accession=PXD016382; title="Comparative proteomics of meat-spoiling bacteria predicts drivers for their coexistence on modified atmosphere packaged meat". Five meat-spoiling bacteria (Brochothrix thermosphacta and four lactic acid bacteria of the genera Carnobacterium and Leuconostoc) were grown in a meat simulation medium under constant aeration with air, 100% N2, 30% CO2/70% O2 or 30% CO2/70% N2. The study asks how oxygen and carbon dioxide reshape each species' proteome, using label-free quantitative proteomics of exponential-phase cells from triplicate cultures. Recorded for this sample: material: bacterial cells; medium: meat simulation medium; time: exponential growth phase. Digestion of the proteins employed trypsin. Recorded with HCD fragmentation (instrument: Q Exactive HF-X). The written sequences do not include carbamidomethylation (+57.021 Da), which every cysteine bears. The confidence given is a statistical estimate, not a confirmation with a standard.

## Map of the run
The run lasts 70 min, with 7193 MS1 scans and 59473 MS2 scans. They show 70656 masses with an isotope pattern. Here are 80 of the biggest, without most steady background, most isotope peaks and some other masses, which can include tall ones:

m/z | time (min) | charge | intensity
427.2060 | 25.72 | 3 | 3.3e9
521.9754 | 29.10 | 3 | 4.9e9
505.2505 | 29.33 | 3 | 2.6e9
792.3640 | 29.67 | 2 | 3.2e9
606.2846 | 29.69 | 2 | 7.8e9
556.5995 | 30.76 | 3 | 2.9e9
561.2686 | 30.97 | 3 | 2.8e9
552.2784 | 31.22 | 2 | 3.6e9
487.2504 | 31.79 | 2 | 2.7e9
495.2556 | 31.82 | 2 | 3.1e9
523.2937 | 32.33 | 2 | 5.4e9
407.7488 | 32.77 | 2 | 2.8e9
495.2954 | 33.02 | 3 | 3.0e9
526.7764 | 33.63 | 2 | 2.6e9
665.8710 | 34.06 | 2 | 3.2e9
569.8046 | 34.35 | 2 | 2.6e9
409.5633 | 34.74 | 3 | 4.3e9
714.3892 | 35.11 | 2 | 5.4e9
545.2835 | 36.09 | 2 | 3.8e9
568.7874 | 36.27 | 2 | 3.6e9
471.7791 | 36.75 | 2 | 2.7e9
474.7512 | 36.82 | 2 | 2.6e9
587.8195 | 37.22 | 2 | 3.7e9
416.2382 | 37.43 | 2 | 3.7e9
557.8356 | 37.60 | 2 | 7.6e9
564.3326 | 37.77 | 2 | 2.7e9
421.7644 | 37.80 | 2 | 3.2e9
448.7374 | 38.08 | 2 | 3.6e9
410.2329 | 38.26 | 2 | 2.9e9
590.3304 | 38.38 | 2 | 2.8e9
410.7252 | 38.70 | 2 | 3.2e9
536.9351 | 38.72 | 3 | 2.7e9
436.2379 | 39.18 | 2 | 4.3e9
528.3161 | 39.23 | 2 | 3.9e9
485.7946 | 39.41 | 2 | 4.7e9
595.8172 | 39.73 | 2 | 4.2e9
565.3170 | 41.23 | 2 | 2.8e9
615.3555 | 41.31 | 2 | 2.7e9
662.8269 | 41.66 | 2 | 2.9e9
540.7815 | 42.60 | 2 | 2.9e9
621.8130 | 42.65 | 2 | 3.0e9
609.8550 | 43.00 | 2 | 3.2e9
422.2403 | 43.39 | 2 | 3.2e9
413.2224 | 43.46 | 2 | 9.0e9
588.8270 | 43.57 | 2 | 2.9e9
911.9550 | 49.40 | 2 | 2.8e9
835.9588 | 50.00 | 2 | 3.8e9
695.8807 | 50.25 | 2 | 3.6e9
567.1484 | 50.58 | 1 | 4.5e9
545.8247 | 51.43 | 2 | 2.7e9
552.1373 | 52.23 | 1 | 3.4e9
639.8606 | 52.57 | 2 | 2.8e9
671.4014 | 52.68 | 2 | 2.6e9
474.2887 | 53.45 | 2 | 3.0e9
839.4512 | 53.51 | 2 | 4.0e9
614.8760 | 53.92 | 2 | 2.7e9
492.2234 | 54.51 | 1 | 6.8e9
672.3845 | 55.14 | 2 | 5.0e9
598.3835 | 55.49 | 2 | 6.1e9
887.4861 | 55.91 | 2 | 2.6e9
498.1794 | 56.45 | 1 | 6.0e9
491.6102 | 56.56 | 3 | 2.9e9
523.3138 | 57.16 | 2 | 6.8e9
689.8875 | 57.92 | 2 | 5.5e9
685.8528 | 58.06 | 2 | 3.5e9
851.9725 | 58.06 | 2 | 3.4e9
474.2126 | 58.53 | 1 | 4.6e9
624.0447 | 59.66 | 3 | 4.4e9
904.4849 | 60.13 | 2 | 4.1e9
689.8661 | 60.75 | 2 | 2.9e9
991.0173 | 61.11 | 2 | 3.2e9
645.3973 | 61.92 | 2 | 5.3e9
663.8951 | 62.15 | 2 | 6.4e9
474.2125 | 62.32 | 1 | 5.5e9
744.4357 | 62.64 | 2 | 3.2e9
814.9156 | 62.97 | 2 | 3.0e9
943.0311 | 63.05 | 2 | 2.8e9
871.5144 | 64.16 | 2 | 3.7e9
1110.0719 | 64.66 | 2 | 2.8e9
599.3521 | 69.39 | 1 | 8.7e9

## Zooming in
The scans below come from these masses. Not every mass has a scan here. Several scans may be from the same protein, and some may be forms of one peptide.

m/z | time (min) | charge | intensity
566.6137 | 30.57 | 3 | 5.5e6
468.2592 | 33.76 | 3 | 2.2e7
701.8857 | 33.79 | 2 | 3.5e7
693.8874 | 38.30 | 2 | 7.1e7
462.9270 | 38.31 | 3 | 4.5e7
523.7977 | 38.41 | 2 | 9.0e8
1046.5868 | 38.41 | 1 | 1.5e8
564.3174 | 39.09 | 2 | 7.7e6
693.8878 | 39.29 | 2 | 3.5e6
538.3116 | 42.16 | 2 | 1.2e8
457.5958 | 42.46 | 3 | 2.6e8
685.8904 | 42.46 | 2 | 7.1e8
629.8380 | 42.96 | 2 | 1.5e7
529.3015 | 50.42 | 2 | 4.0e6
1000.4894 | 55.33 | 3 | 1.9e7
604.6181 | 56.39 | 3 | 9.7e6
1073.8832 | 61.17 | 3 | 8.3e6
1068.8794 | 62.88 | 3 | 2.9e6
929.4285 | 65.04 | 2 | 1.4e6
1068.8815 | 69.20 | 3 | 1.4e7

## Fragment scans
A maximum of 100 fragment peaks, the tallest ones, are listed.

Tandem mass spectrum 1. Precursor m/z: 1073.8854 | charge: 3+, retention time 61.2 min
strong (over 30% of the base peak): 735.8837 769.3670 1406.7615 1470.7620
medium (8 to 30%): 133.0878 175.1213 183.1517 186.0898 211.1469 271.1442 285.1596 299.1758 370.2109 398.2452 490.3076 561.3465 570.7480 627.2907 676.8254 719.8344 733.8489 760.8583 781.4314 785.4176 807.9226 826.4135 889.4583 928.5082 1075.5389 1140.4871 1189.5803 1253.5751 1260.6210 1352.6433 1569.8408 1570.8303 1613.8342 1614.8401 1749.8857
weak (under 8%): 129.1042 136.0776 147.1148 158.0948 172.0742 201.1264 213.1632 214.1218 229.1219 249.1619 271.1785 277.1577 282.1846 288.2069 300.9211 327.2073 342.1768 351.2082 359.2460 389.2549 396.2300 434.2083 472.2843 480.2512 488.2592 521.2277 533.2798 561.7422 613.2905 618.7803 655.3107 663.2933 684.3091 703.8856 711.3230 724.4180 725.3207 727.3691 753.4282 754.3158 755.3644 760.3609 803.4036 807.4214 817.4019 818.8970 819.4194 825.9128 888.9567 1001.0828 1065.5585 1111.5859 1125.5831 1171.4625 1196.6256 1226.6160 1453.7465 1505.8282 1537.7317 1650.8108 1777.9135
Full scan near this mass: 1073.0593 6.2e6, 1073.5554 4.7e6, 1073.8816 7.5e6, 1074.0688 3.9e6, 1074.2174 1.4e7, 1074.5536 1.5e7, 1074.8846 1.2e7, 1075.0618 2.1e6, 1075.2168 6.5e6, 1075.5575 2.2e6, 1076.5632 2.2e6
Ion assignments: 136.0776 imm. Y | 158.0948 y1-NH3 | 172.0742 int. GN | 175.1213 y1 | 183.1517 int. PL-CO | 186.0898 int. NA | 201.1264 a2 | 211.1469 int. PL | 213.1632 int. IV | 214.1218 int. VN | 229.1219 b2 | 271.1785 y2-NH3 | 282.1846 int. PLA | 285.1596 int. VNA | 288.2069 y2 | 299.1758 int. NAI | 327.2073 int. IVN | 389.2549 y3 | 396.2300 int. PLAN | 398.2452 int. IVNA | 490.3076 y4 | 561.3465 y5 | 561.7422 b11-H2O++ | 570.7480 b11++ | 618.7803 b12-NH3++ | 627.2907 b12++ | 676.8254 b13++ | 703.8856 y13-CH4SO++ | 727.3691 y13-NH3++ | 733.8489 b14++ | 735.8837 y13++ | 760.3609 b15-H2O++ | 760.8583 b15-NH3++ | 769.3670 b15++ | 781.4314 y7 | 785.4176 y14++ | 817.4019 b16-NH3++ | 825.9128 b16++ | 826.4135 b16++ iso1 | 928.5082 y8 | 1075.5389 y9 | 1125.5831 y10-CH4SO | 1140.4871 b11 | 1189.5803 y10 | 1196.6256 y22-NH3++ | 1253.5751 b12 | 1260.6210 y11 | 1352.6433 b13 | 1406.7615 y13-CH4SO | 1453.7465 y13-NH3 | 1470.7620 y13 | 1505.8282 y14-CH4SO | 1537.7317 b15 | 1569.8408 y14 | 1650.8108 b16 | 1749.8857 b17
Peptide candidates: {"VEGMEAHGNSQIVNAIVPLANM[Oxidation]FGYATTLR": "firm"}
Source protein: Elongation factor G (fusA, A0A2R7ZU98)

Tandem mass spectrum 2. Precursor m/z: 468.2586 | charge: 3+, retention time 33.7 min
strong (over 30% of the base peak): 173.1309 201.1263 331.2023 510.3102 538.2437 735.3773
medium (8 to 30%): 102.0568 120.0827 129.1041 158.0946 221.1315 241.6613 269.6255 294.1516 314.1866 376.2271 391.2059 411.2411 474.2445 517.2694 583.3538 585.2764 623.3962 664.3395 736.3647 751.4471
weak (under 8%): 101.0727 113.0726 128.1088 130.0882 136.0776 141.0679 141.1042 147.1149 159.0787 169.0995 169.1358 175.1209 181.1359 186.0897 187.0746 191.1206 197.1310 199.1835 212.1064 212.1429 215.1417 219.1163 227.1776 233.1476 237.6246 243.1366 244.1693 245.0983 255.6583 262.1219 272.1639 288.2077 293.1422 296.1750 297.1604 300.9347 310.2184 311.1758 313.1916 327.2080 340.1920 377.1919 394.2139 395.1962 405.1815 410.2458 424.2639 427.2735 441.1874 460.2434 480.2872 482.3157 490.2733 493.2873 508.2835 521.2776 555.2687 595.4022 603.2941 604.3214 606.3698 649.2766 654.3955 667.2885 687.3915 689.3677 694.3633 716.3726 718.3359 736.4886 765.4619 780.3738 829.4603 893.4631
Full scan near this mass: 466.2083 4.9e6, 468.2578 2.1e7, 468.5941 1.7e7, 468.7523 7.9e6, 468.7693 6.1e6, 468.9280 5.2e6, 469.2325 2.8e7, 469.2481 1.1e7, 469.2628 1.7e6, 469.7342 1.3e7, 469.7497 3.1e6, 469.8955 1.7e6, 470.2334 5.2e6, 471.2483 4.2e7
Ion assignments: 102.0568 imm. E | 129.1041 y1-H2O | 130.0882 y1-NH3 | 147.1149 y1 | 237.6246 y4-CH4SO++ | 255.6583 b5++ | 269.6255 y4++ | 294.1516 y2 | 296.1750 b3-H2O | 297.1604 b3-NH3 | 310.2184 int. PVI | 311.1758 int. NPV | 314.1866 b3 | 340.1920 int. LEP | 377.1919 y3-CH4SO | 394.2139 b4-NH3 | 411.2411 b4 | 424.2639 b8-H2O++ | 441.1874 y3 | 474.2445 y4-CH4SO | 482.3157 a5 | 493.2873 b5-NH3 | 510.3102 b5 | 538.2437 y4 | 595.4022 a6 | 606.3698 b6-NH3 | 623.3962 b6 | 649.2766 y5-H2O | 667.2885 y5 | 716.3726 y6-CH4SO | 736.4886 b7 | 780.3738 y6 | 829.4603 y7-CH4SO | 893.4631 y7
Peptide candidates: {"KANPVILEPM[Oxidation]M[Oxidation]K": "firm"}
Source protein: Elongation factor G (fusA, A0A2R7ZU98)
Probable second peptide in the scan: TVAFGEPSK [z=2] - 201.1263 b2 | 272.1639 b3 | 331.2023 y3 | 460.2434 y4 | 517.2694 y5 | 664.3395 y6 | 735.3773 y7

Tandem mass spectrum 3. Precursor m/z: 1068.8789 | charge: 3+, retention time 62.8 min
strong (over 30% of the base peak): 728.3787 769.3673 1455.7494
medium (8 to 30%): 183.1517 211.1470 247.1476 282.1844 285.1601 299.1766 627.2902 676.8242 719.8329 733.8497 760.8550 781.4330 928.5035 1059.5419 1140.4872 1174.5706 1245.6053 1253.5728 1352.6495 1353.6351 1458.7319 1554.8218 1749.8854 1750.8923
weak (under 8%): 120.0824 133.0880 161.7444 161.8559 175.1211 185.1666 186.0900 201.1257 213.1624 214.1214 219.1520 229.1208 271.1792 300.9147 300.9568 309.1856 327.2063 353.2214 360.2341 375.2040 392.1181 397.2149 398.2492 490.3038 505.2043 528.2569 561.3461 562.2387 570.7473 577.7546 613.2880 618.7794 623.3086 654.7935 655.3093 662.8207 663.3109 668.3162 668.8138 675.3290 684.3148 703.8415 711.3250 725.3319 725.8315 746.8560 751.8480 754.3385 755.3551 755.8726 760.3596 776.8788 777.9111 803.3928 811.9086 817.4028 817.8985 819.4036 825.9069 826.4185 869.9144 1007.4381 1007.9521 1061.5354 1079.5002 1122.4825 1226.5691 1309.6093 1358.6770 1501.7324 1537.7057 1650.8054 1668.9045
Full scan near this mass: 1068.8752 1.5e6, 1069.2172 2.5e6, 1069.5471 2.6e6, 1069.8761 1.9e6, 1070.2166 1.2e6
Compared with scan 1, this peptide measures about 15.02 Da lighter. Shared peaks include that scan's b16, b16++, b17, y1, y4, y5, y7 and y8. Moved by the same mass, divided by the ion's charge: scan 1's y10 to 1174.5706, y11 to 1245.6053, y13 to 1455.7494, y13++ to 728.3787, y14 to 1554.8218.
Ion assignments: 120.0824 imm. F | 175.1211 y1 | 183.1517 int. PL-CO | 185.1666 int. IV-CO | 186.0900 int. NA | 201.1257 a2 | 211.1470 int. PL | 213.1624 int. IV | 214.1214 int. VN | 229.1208 b2 | 271.1792 y2-NH3 | 282.1844 int. PLA | 285.1601 int. VNA | 299.1766 int. NAI | 327.2063 int. IVN | 397.2149 int. PLAN[Deamidated] | 490.3038 y4 | 528.2569 int. PLAN[Deamidated]M | 561.3461 y5 | 562.2387 b11-NH3++ | 570.7473 b11++ | 618.7794 b12-NH3++ | 623.3086 y11++ | 627.2902 b12++ | 668.3162 b13-NH3++ | 668.8138 b13-NH3++ iso1 | 675.3290 int. PLAN[Deamidated]MF | 676.8242 b13++ | 725.3319 b14-NH3++ | 725.8315 b14-NH3++ iso1 | 728.3787 y13++ | 733.8497 b14++ | 760.3596 b15-H2O++ | 760.8550 b15-NH3++ | 769.3673 b15++ | 777.9111 y14++ | 781.4330 y7 | 817.4028 b16-NH3++ | 817.8985 b16-NH3++ iso1 | 825.9069 b16++ | 928.5035 y8 | 1059.5419 y9 | 1122.4825 b11-H2O | 1140.4872 b11 | 1174.5706 y10 | 1245.6053 y11 | 1253.5728 b12 | 1352.6495 b13 | 1455.7494 y13 | 1554.8218 y14 | 1650.8054 b16 | 1749.8854 b17 | 1750.8923 b17 iso1
Peptide candidates: {"VEGMEAHGNSQIVNAIVPLAN[Deamidated]MFGYATTLR": "firm"}
Source protein: Elongation factor G (fusA, A0A2R7ZU98)

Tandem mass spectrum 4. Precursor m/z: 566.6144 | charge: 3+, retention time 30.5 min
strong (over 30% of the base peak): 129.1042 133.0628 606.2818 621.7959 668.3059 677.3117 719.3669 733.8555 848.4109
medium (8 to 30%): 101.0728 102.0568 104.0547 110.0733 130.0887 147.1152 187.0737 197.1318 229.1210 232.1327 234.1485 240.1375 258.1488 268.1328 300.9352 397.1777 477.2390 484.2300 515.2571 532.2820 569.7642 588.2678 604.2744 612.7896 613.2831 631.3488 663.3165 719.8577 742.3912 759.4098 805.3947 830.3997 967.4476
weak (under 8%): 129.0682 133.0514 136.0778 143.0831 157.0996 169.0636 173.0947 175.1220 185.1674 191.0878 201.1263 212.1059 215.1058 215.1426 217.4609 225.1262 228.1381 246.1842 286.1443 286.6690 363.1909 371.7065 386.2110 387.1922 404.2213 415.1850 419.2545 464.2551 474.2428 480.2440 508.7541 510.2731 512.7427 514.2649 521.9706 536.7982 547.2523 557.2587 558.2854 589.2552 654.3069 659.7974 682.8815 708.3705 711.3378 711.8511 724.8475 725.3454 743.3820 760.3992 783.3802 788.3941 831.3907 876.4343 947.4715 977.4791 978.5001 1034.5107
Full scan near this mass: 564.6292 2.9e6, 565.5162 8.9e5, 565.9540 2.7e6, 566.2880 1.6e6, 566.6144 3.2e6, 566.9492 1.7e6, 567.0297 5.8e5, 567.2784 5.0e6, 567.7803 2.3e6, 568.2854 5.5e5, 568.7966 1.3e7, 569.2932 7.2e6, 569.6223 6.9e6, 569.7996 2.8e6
Ion assignments: 101.0728 imm. Q | 102.0568 imm. E | 104.0547 imm. M | 110.0733 imm. H | 133.0628 y1 | 215.1058 y2-NH3 | 232.1327 y2 | 268.1328 int. VEG-H2O | 286.1443 int. VEG | 484.2300 b9++ | 512.7427 b10++ | 569.7642 b11++ | 604.2744 b12-H2O++ | 613.2831 b12++ | 668.3059 b13-H2O++ | 677.3117 b13++ | 724.8475 b14-H2O++ | 725.3454 b14-NH3++ | 733.8555 b14++ | 830.3997 b8 | 967.4476 b9
Peptide candidates: {"GRVEGMEAHGNSQIVN": "good"}
Source protein: Elongation factor G (fusA, A0A2R7ZU98)

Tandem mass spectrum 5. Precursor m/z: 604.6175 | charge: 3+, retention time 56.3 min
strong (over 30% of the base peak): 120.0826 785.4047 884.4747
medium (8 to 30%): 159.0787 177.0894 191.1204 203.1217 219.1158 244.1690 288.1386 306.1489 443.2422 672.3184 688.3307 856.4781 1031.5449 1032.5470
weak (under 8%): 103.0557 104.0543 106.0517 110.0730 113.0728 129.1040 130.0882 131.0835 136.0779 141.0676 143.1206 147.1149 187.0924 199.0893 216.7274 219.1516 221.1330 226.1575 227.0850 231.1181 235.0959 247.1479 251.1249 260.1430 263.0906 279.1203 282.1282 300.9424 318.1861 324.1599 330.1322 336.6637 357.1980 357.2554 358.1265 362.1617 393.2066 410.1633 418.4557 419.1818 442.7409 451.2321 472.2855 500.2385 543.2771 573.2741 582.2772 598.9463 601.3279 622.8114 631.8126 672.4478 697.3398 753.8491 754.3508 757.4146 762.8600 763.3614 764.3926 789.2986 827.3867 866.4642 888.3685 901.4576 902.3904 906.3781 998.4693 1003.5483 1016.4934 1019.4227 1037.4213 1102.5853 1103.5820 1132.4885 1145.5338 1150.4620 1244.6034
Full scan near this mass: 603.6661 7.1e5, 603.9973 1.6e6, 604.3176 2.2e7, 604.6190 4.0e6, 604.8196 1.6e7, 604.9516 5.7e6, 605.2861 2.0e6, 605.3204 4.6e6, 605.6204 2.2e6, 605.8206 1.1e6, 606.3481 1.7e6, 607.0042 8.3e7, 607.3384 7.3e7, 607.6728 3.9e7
Ion assignments: no assignments
Peptide candidates: unassigned

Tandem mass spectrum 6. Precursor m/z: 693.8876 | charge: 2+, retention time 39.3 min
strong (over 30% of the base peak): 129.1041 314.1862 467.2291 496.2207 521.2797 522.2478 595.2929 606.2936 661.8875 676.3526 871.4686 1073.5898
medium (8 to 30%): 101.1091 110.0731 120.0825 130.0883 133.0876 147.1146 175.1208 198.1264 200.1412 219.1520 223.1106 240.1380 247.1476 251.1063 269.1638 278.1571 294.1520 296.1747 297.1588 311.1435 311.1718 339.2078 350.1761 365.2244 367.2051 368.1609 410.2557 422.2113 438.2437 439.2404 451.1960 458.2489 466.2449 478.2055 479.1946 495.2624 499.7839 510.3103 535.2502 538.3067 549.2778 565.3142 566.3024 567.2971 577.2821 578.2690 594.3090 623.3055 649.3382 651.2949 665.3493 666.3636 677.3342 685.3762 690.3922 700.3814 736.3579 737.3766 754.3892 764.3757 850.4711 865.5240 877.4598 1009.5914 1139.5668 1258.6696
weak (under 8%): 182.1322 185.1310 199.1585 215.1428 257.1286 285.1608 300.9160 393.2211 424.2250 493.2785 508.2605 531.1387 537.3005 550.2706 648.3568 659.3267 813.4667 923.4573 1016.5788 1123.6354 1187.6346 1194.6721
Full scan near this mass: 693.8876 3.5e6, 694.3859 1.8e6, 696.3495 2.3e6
Relative to scan 2, the neutral mass is about 15.99 Da lighter. The peaks in common include that scan's b3, b5 and y1. Shifted by that mass: scan 2's y2 to 278.1571, y4 to 522.2478, y5 to 651.2949, y6 to 764.3757, y7 to 877.4598.
Ion assignments: 101.1091 a1 | 129.1041 y1-H2O | 130.0883 y1-NH3 | 147.1146 y1 | 182.1322 b2-H2O | 200.1412 b2 | 278.1571 y2 | 296.1747 b3-H2O | 297.1588 b3-NH3 | 314.1862 b3 | 439.2404 y7++ | 458.2489 y4-CH4SO | 493.2785 b5-NH3 | 510.3103 b5 | 522.2478 y4 | 537.3005 y9++ | 594.3090 y10++ | 651.2949 y5 | 661.8875 parent-CH4SO++ | 685.3762 parent-NH3++ | 700.3814 y6-CH4SO | 764.3757 y6 | 813.4667 y7-CH4SO | 865.5240 b8 | 877.4598 y7 | 1009.5914 y9-CH4SO | 1073.5898 y9 | 1123.6354 y10-CH4SO | 1187.6346 y10 | 1194.6721 y11-CH4SO | 1258.6696 y11
Peptide candidates: {"KANPVILEPM[Oxidation]MK": "tentative", "KANPVILEPMM[Oxidation]K": "tentative"}
Source protein: Elongation factor G (fusA, A0A2R7ZU98)

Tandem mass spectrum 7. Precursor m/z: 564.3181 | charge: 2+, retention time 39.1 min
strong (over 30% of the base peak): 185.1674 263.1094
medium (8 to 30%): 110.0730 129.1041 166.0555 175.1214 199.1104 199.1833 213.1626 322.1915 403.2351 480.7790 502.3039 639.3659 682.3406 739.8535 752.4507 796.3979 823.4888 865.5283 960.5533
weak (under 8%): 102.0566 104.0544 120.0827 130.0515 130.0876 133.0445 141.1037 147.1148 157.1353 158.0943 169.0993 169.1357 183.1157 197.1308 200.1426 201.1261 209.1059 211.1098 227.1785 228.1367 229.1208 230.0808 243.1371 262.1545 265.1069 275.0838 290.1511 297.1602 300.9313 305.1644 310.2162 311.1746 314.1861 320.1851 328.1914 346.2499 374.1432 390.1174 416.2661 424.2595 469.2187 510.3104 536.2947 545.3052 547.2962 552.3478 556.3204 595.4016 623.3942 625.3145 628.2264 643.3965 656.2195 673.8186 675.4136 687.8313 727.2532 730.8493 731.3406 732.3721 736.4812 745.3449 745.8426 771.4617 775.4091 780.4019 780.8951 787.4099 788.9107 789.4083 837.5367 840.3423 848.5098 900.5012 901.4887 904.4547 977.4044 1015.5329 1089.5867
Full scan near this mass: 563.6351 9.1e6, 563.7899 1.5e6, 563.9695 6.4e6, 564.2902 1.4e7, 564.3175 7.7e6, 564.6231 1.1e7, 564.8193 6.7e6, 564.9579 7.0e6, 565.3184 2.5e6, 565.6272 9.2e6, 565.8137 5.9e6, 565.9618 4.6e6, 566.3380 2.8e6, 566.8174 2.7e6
Relative to scan 2, this peptide measures about 275.13 Da lighter. Shared peaks include scan 2's b3, b5, b6 and b7. Moved by the same mass: that scan's y3 to 166.0555 (y1 here), y4 to 263.1094 (y2 here).
Ion assignments: 102.0566 imm. E | 104.0544 imm. M | 166.0555 y1 | 183.1157 b2-NH3 | 199.1104 y2-CH4SO | 200.1426 b2 | 263.1094 y2 | 297.1602 b3-NH3 | 310.2162 int. PVI | 311.1746 int. NPV | 314.1861 b3 | 374.1432 y3-H2O | 424.2595 b8-H2O++ | 510.3104 b5 | 552.3478 int. PVILE | 595.4016 a6 | 623.3942 b6 | 736.4812 b7 | 865.5283 b8
Peptide candidates: {"KANPVILEPM[Oxidation]": "firm"}
Source protein: Elongation factor G (fusA, A0A2R7ZU98)

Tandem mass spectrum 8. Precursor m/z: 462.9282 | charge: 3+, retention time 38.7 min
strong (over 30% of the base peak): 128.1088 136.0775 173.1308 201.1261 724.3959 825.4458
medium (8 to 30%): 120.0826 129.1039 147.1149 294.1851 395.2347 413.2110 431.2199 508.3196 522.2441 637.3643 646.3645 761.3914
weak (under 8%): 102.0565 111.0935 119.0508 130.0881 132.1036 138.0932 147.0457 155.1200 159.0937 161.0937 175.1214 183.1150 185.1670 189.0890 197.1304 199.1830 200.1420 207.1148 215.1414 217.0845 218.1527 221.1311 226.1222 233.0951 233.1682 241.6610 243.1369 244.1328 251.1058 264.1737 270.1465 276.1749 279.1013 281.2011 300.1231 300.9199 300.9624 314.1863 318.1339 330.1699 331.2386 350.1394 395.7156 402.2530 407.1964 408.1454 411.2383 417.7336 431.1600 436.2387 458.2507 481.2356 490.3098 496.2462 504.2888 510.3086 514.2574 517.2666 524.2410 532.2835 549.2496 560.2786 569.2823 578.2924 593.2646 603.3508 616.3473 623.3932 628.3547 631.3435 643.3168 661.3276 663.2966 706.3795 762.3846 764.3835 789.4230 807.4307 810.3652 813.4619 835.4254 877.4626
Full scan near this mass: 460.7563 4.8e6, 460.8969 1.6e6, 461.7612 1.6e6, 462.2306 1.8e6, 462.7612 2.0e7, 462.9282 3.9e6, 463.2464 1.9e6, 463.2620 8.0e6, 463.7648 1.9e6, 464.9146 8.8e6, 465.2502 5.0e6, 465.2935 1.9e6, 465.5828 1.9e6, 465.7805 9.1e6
Ion assignments: 102.0565 imm. E | 129.1039 y1-H2O | 130.0881 y1-NH3 | 147.1149 y1 | 183.1150 b2-NH3 | 200.1420 b2 | 314.1863 b3 | 411.2383 b4 | 458.2507 y4-CH4SO | 510.3086 b5 | 522.2441 y4 | 623.3932 b6 | 764.3835 y6 | 813.4619 y7-CH4SO | 877.4626 y7
Peptide candidates: {"KANPVILEPMM[Oxidation]K": "tentative", "KANPVILEPM[Oxidation]MK": "tentative"}
Source protein: Elongation factor G (fusA, A0A2R7ZU98)
Probable second peptide in the scan: VTSELTFK [z=2] - 201.1261 b2 | 294.1851 y2 | 395.2347 y3 | 508.3196 y4 | 637.3643 y5 | 724.3959 y6 | 825.4458 y7

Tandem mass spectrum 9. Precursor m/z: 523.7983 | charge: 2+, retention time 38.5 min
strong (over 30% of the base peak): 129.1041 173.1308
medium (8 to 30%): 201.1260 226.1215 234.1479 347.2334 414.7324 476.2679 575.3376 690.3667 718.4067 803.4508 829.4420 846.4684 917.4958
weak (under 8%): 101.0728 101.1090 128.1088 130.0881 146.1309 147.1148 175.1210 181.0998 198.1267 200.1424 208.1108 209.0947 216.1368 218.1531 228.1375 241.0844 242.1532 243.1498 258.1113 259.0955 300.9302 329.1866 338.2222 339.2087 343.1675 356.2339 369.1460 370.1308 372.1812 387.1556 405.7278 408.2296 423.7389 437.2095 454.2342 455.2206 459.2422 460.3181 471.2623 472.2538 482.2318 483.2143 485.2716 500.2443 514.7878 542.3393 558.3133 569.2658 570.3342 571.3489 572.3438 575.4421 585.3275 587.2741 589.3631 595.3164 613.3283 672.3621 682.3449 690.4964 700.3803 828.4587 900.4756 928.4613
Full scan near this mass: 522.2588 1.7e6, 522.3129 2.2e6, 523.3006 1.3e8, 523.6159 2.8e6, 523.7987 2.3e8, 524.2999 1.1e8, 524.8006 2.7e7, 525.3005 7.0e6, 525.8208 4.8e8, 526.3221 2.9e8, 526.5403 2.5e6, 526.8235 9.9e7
Ion assignments: 101.0728 imm. Q | 101.1090 imm. K | 129.1041 y1-H2O | 130.0881 y1-NH3 | 147.1148 y1 | 173.1308 a2 | 201.1260 b2 | 216.1368 y2-H2O | 234.1479 y2 | 241.0844 int. EE-H2O | 242.1532 int. IQ | 258.1113 int. QE | 259.0955 int. EE | 329.1866 b3 | 347.2334 y3 | 369.1460 int. QEE-H2O | 372.1812 int. EEI | 387.1556 int. QEE | 414.7324 y7-H2O++ | 423.7389 y7++ | 460.3181 y4 | 500.2443 int. IQEE | 514.7878 parent-H2O++ | 569.2658 b5-H2O | 571.3489 y5-H2O | 587.2741 b5 | 589.3631 y5 | 682.3449 b6-H2O | 718.4067 y6 | 828.4587 y7-H2O | 829.4420 y7-NH3 | 846.4684 y7 | 900.4756 b8
Peptide candidates: {"SIQEEIISK": "firm"}
Source protein: Elongation factor G (fusA, A0A2R7ZU98)

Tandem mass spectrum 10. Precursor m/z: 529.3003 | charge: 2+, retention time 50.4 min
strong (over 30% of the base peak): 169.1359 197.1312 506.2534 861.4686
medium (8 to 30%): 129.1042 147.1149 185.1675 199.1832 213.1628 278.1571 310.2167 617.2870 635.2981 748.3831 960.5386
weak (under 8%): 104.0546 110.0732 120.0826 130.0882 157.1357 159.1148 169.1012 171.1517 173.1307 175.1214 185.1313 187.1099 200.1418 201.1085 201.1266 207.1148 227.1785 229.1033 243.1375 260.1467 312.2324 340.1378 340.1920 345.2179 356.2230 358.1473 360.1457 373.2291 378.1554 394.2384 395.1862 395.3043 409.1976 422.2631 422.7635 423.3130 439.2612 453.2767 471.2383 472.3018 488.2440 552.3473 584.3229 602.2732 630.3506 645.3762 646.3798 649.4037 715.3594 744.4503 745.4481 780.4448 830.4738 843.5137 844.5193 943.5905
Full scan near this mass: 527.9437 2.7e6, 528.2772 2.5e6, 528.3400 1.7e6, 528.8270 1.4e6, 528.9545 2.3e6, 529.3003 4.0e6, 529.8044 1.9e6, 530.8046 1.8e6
Ion assignments: 104.0546 imm. M | 129.1042 y1-H2O | 130.0882 y1-NH3 | 147.1149 y1 | 169.1359 a2 | 185.1675 int. VI-CO | 197.1312 b2 | 199.1832 int. IL-CO | 201.1085 int. PM-CO | 213.1628 int. VI | 227.1785 int. IL | 229.1033 int. PM | 243.1375 int. LE | 260.1467 y2-H2O | 278.1571 y2 | 310.2167 b3 | 340.1378 int. EPM-H2O | 340.1920 int. LEP | 356.2230 int. ILE | 358.1473 int. EPM | 360.1457 int. PMM | 409.1976 y3 | 453.2767 int. ILEP | 488.2440 y4-H2O | 506.2534 y4 | 552.3473 b5 | 617.2870 y5-H2O | 635.2981 y5 | 649.4037 b6 | 748.3831 y6 | 780.4448 b7 | 861.4686 y7 | 960.5386 y8
Peptide candidates: {"PVILEPMMK": "firm"}
Source protein: Elongation factor G (fusA, A0A2R7ZU98)

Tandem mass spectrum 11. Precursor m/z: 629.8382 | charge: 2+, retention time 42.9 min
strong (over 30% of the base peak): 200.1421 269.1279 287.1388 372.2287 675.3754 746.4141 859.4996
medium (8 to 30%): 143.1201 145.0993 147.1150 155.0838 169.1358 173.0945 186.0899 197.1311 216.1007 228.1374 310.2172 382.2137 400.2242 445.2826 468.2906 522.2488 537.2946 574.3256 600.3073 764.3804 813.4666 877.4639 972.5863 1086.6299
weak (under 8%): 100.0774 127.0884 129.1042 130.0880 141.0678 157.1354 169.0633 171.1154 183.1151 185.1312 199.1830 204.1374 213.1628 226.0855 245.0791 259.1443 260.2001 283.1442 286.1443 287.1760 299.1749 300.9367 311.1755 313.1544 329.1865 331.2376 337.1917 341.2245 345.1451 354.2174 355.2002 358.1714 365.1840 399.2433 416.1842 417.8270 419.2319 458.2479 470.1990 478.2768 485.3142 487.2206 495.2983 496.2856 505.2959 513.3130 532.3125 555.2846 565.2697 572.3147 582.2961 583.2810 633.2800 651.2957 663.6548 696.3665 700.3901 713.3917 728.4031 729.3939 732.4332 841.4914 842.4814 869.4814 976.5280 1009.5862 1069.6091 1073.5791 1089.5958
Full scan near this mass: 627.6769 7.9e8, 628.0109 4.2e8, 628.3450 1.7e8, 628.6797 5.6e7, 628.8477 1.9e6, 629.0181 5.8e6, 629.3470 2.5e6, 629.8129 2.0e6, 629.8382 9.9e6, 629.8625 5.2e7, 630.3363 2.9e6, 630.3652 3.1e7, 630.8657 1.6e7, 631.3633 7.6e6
Ion assignments: 129.1042 y1-H2O | 130.0880 y1-NH3 | 147.1150 y1 | 169.0633 b2-NH3 | 186.0899 b2 | 283.1442 b3 | 354.2174 a4 | 365.1840 b4-NH3 | 382.2137 b4 | 458.2479 y4-CH4SO | 478.2768 b5-NH3 | 495.2983 b5 | 505.2959 y9-CH4SO++ | 522.2488 y4 | 537.2946 y9++ | 633.2800 y5-H2O | 651.2957 y5 | 764.3804 y6 | 813.4666 y7-CH4SO | 877.4639 y7 | 976.5280 y8 | 1009.5862 y9-CH4SO | 1073.5791 y9
Peptide candidates: {"ANPVILEPMM[Oxidation]K": "tentative", "ANPVILEPM[Oxidation]MK": "tentative"}
Source protein: Elongation factor G (fusA, A0A2R7ZU98)
Probable second peptide in the scan: ATNILATENALK [z=2] - 173.0945 b2 | 260.2001 y2 | 287.1388 b3 | 331.2376 y3 | 400.2242 b4 | 445.2826 y4 | 513.3130 b5 | 574.3256 y5 | 675.3754 y6 | 746.4141 y7 | 859.4996 y8 | 972.5863 y9 | 1086.6299 y10

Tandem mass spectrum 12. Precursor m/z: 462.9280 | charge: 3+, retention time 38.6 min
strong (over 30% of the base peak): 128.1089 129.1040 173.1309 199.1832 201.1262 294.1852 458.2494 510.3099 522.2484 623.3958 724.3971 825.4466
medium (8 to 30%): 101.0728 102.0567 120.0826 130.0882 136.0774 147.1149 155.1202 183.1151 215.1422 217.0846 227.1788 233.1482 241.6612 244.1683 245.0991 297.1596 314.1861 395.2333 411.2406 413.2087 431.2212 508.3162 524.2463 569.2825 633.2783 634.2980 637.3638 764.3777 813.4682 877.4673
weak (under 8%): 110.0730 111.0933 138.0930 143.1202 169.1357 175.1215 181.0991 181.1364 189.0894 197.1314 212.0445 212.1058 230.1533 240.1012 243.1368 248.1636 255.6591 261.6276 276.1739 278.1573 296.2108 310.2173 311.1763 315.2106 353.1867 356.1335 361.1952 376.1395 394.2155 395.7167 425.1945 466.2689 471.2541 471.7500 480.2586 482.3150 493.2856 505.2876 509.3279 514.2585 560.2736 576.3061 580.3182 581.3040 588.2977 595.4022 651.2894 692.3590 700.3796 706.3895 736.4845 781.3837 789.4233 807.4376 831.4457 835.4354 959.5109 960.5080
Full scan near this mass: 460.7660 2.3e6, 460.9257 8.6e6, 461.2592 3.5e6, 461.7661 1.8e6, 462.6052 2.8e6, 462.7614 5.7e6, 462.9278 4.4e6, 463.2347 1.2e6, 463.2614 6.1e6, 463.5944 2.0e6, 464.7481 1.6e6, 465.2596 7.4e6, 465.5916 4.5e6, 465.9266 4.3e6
Relative to scan 2, the neutral mass is about 15.99 Da lighter. Shared peaks include scan 2's b3, b4, b5, b5++, b6, b7 and y1. Shifted by that mass, divided by the ion's charge: scan 2's y2 to 278.1573, y3 to 425.1945, y4 to 522.2484, y4++ to 261.6276, y5 to 651.2894.
Ion assignments: 102.0567 imm. E | 129.1040 y1-H2O | 130.0882 y1-NH3 | 147.1149 y1 | 183.1151 b2-NH3 | 255.6591 b5++ | 261.6276 y4++ | 278.1573 y2 | 297.1596 b3-NH3 | 310.2173 int. PVI | 311.1763 int. NPV | 314.1861 b3 | 361.1952 y3-CH4SO | 376.1395 int. PM[Oxidation]M | 394.2155 b4-NH3 | 411.2406 b4 | 425.1945 y3 | 458.2494 y4-CH4SO | 480.2586 y8-NH3++ | 482.3150 a5 | 493.2856 b5-NH3 | 510.3099 b5 | 522.2484 y4 | 595.4022 a6 | 623.3958 b6 | 633.2783 y5-H2O | 651.2894 y5 | 700.3796 y6-CH4SO | 736.4845 b7 | 764.3777 y6 | 813.4682 y7-CH4SO | 877.4673 y7 | 959.5109 y8-NH3 | 960.5080 y8-NH3 iso1
Peptide candidates: {"KANPVILEPM[Oxidation]MK": "good", "KANPVILEPMM[Oxidation]K": "speculative"}
Source protein: Elongation factor G (fusA, A0A2R7ZU98)
Probable second peptide in the scan: VTSELTFK [z=2] - 201.1262 b2 | 294.1852 y2 | 395.2333 y3 | 508.3162 y4 | 637.3638 y5 | 724.3971 y6 | 825.4466 y7

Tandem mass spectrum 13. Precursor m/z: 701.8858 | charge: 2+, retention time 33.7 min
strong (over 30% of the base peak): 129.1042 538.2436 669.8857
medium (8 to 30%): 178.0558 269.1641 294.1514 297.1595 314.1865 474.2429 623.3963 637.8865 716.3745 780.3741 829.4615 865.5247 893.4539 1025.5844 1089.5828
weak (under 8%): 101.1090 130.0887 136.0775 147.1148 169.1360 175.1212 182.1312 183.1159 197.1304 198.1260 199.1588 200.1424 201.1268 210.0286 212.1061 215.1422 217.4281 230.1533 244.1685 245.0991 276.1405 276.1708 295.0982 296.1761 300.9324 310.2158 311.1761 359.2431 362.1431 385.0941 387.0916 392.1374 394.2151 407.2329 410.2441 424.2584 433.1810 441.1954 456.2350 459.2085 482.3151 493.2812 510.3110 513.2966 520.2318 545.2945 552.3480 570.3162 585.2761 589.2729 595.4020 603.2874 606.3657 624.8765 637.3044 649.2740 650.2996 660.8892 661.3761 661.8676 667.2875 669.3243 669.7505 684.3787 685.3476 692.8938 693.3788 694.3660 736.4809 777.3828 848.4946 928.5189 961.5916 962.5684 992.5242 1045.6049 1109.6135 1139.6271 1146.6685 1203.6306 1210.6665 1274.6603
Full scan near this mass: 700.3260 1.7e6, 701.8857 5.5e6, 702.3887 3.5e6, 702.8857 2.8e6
Same neutral mass as scan 2, at another charge and at about the same time. Shared peaks include that scan's b6, b7, y1, y2, y4, y5, y6 and y7.
Ion assignments: 101.1090 a1 | 129.1042 y1-H2O | 130.0887 y1-NH3 | 147.1148 y1 | 182.1312 b2-H2O | 183.1159 b2-NH3 | 200.1424 b2 | 230.1533 y2-CH4SO | 276.1405 y2-H2O | 294.1514 y2 | 296.1761 b3-H2O | 297.1595 b3-NH3 | 310.2158 int. PVI | 311.1761 int. NPV | 314.1865 b3 | 392.1374 int. PM[Oxidation]M[Oxidation] | 394.2151 b4-NH3 | 424.2584 b8-H2O++ | 474.2429 y4-CH4SO | 482.3151 a5 | 493.2812 b5-NH3 | 510.3110 b5 | 513.2966 y9-CH4SO++ | 520.2318 y4-H2O | 538.2436 y4 | 545.2945 y9++ | 552.3480 int. PVILE | 595.4020 a6 | 603.2874 y5-CH4SO | 606.3657 b6-NH3 | 623.3963 b6 | 649.2740 y5-H2O | 667.2875 y5 | 669.8857 parent-CH4SO++ | 716.3745 y6-CH4SO | 736.4809 b7 | 780.3741 y6 | 829.4615 y7-CH4SO | 848.4946 b8-NH3 | 865.5247 b8 | 893.4539 y7 | 992.5242 y8 | 1025.5844 y9-CH4SO | 1089.5828 y9 | 1109.6135 b10 | 1139.6271 y10-CH4SO | 1203.6306 y10 | 1210.6665 y11-CH4SO | 1274.6603 y11
Peptide candidates: {"KANPVILEPM[Oxidation]M[Oxidation]K": "firm"}
Source protein: Elongation factor G (fusA, A0A2R7ZU98)

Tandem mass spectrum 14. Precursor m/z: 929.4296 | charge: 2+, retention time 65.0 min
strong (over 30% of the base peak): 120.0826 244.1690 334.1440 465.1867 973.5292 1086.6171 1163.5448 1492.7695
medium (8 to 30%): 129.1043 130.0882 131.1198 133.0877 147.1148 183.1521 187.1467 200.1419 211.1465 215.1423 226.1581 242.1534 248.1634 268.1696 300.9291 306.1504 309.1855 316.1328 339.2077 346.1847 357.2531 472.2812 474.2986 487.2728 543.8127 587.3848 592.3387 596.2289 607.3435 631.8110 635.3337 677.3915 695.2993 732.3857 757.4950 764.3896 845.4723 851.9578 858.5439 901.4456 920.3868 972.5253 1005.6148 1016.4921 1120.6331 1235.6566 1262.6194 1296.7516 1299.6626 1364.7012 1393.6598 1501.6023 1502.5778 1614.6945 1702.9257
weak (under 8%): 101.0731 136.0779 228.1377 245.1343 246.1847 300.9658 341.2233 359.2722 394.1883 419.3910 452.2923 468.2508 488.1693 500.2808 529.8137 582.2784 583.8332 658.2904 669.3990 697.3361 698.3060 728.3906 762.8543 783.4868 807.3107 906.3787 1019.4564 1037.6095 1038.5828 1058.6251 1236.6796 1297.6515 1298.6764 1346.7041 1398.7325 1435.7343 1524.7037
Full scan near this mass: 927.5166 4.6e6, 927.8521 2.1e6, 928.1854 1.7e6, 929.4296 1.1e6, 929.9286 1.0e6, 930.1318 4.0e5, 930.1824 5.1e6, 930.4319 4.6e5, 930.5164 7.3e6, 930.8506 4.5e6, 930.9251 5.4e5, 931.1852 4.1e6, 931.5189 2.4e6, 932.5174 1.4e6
Ion assignments: 120.0826 imm. F | 129.1043 y1-H2O | 130.0882 y1-NH3 | 136.0779 imm. Y | 147.1148 y1 | 226.1581 y2-H2O | 244.1690 y2 | 306.1504 a3 | 316.1328 b3-H2O | 334.1440 b3 | 357.2531 y3 | 465.1867 b4 | 472.2812 y4 | 582.2784 y9++ | 596.2289 b5 | 631.8110 y10++ | 695.2993 b6 | 697.3361 y11++ | 762.8543 y12++ | 764.3896 y6 | 901.4456 y7 | 1016.4921 y8 | 1163.5448 y9 | 1262.6194 y10 | 1393.6598 y11 | 1501.6023 b12 | 1524.7037 y12 | 1614.6945 b13
Peptide candidates: {"[Formyl]-GTFMMVFDHYEDLPK": "good"}
Source protein: Elongation factor G (fusA, A0A2R7ZU98)

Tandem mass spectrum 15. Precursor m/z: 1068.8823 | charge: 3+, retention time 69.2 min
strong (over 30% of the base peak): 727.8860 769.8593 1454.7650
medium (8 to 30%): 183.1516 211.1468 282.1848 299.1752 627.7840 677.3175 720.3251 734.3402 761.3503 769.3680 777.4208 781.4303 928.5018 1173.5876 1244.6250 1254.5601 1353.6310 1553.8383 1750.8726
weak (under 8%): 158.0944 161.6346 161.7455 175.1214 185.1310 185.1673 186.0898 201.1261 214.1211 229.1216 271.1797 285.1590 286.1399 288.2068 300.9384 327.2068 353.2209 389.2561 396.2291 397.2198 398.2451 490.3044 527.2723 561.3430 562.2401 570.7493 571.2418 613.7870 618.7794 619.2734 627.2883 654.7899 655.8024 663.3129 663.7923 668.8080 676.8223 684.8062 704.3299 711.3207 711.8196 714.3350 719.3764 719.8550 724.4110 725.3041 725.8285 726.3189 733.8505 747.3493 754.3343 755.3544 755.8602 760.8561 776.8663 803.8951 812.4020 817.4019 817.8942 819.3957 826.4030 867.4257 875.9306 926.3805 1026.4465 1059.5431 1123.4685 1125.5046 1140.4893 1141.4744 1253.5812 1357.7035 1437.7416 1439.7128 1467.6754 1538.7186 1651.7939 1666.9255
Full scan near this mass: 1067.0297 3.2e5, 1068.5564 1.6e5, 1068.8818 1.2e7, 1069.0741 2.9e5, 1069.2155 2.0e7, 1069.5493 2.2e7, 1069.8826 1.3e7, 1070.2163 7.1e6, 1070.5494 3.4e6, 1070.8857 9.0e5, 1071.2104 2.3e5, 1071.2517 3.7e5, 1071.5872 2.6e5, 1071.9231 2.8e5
Same precursor as scan 3, but 6 min later. A modification may sit on another residue here, which would move the fragments between the two sites. Recurring here: scan 3's b2, y1, y4, y5, y7, y8 and y9.
Ion assignments: 158.0944 y1-NH3 | 175.1214 y1 | 183.1516 int. PL-CO | 185.1310 int. AI | 186.0898 int. NA | 201.1261 a2 | 211.1468 int. PL | 214.1211 int. VN | 229.1216 b2 | 271.1797 y2-NH3 | 282.1848 int. PLA | 285.1590 int. VNA | 286.1399 b3 | 288.2068 y2 | 299.1752 int. NAI | 327.2068 int. IVN | 389.2561 y3 | 396.2291 int. PLAN | 398.2451 int. IVNA | 490.3044 y4 | 527.2723 int. PLANM | 561.3430 y5 | 562.2401 b11-H2O++ | 571.2418 b11++ | 618.7794 b12-H2O++ | 619.2734 b12-NH3++ | 627.7840 b12++ | 668.8080 b13-NH3++ | 677.3175 b13++ | 719.3764 y13-NH3++ | 724.4110 y6 | 725.8285 b14-NH3++ | 727.8860 y13++ | 734.3402 b14++ | 754.3343 b7 | 760.8561 b15-H2O++ | 761.3503 b15-NH3++ | 769.8593 b15++ | 777.4208 y14++ | 781.4303 y7 | 817.4019 b16-H2O++ | 817.8942 b16-NH3++ | 826.4030 b16++ | 867.4257 b17-NH3++ | 875.9306 b17++ | 926.3805 b9 | 928.5018 y8 | 1059.5431 y9 | 1123.4685 b11-H2O | 1141.4744 b11 | 1173.5876 y10 | 1244.6250 y11 | 1254.5601 b12 | 1353.6310 b13 | 1357.7035 y12 | 1437.7416 y13-NH3 | 1454.7650 y13 | 1467.6754 b14 | 1538.7186 b15 | 1553.8383 y14 | 1651.7939 b16 | 1666.9255 y15 | 1750.8726 b17
Peptide candidates: {"VEGMEAHGN[Deamidated]SQIVNAIVPLANMFGYATTLR": "good"}
Source protein: Elongation factor G (fusA, A0A2R7ZU98)

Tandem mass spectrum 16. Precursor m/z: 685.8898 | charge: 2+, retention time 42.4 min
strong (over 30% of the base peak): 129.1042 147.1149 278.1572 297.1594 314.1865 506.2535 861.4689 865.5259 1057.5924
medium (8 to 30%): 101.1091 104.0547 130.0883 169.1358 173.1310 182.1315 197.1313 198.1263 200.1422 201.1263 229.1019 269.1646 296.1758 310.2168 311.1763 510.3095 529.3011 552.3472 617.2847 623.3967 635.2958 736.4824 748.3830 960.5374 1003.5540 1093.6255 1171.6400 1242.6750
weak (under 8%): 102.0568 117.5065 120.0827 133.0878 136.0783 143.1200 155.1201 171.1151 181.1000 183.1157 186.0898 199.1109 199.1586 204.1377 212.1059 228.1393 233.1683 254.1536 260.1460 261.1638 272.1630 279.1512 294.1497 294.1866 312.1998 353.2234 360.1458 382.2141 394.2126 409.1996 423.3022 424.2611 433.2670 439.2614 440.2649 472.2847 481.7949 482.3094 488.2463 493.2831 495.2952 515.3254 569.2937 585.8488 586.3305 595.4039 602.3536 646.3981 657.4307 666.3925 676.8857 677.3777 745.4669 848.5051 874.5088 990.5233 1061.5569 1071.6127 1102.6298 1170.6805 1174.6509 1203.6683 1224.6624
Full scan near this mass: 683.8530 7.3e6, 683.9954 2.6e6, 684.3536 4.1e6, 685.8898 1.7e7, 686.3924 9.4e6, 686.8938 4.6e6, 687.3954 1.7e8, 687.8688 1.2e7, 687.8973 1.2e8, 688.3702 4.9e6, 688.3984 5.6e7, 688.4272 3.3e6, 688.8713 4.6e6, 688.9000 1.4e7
Compared with scan 12, this peptide measures about 16.00 Da lighter. Recurring here: that scan's b3, b5, b6, b7, y1 and y2. Moved by the same mass: scan 12's y3 to 409.1996, y4 to 506.2535, y5 to 635.2958, y6 to 748.3830, y7 to 861.4689.
Ion assignments: 101.1091 a1 | 102.0568 imm. E | 104.0547 imm. M | 129.1042 y1-H2O | 130.0883 y1-NH3 | 147.1149 y1 | 169.1358 int. PV-CO | 182.1315 b2-H2O | 183.1157 b2-NH3 | 186.0898 int. AN | 197.1313 int. PV | 200.1422 b2 | 212.1059 int. NP | 229.1019 int. PM | 260.1460 y2-H2O | 278.1572 y2 | 296.1758 b3-H2O | 297.1594 b3-NH3 | 310.2168 int. PVI | 311.1763 int. NPV | 312.1998 b6++ | 314.1865 b3 | 360.1458 int. PMM | 382.2141 int. ANPV | 394.2126 b4-NH3 | 409.1996 y3 | 423.3022 int. PVIL | 424.2611 b8-H2O++ | 433.2670 b8++ | 481.7949 b9++ | 488.2463 y4-H2O | 493.2831 b5-NH3 | 506.2535 y4 | 510.3095 b5 | 529.3011 y9++ | 552.3472 int. PVILE | 595.4039 a6 | 617.2847 y5-H2O | 623.3967 b6 | 635.2958 y5 | 676.8857 parent-H2O++ | 677.3777 parent-NH3++ | 736.4824 b7 | 748.3830 y6 | 848.5051 b8-NH3 | 861.4689 y7 | 865.5259 b8 | 960.5374 y8 | 1057.5924 y9 | 1093.6255 b10 | 1171.6400 y10 | 1224.6624 b11 | 1242.6750 y11
Peptide candidates: {"KANPVILEPMMK": "firm"}
Source protein: Elongation factor G (fusA, A0A2R7ZU98)

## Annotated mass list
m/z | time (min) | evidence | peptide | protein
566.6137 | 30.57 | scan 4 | GRVEGMEAHGNSQIVN | fusA
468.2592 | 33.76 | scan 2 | KANPVILEPM[Oxidation]M[Oxidation]K | fusA
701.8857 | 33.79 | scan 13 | KANPVILEPM[Oxidation]M[Oxidation]K | fusA
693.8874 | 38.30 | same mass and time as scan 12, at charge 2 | KANPVILEPM[Oxidation]MK (site uncertain) | fusA
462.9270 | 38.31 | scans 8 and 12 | KANPVILEPM[Oxidation]MK (site uncertain) | fusA
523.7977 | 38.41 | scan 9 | SIQEEIISK | fusA
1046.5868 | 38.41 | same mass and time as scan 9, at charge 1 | SIQEEIISK | fusA
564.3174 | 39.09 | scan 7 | KANPVILEPM[Oxidation] | fusA
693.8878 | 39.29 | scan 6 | KANPVILEPM[Oxidation]MK (site uncertain) | fusA
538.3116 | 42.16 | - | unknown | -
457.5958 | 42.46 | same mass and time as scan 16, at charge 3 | KANPVILEPMMK | fusA
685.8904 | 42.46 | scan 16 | KANPVILEPMMK | fusA
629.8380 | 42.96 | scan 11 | ANPVILEPMM[Oxidation]K (site uncertain) | fusA
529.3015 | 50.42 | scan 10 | PVILEPMMK | fusA
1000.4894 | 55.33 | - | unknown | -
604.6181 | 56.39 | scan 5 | unknown | -
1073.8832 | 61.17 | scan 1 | VEGMEAHGNSQIVNAIVPLANM[Oxidation]FGYATTLR | fusA
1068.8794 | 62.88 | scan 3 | VEGMEAHGNSQIVNAIVPLAN[Deamidated]MFGYATTLR | fusA
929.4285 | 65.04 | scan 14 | [Formyl]-GTFMMVFDHYEDLPK | fusA
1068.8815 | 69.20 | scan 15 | VEGMEAHGN[Deamidated]SQIVNAIVPLANMFGYATTLR | fusA

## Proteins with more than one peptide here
- Scans 1, 2, 3, 4, 6, 7, 8, 9, 10, 11, 12, 13, 14, 15 and 16: 8 peptides of Elongation factor G (fusA, A0A2R7ZU98). These scans cover residues 595-606, 628-659 and 666-689 of its 693 residues.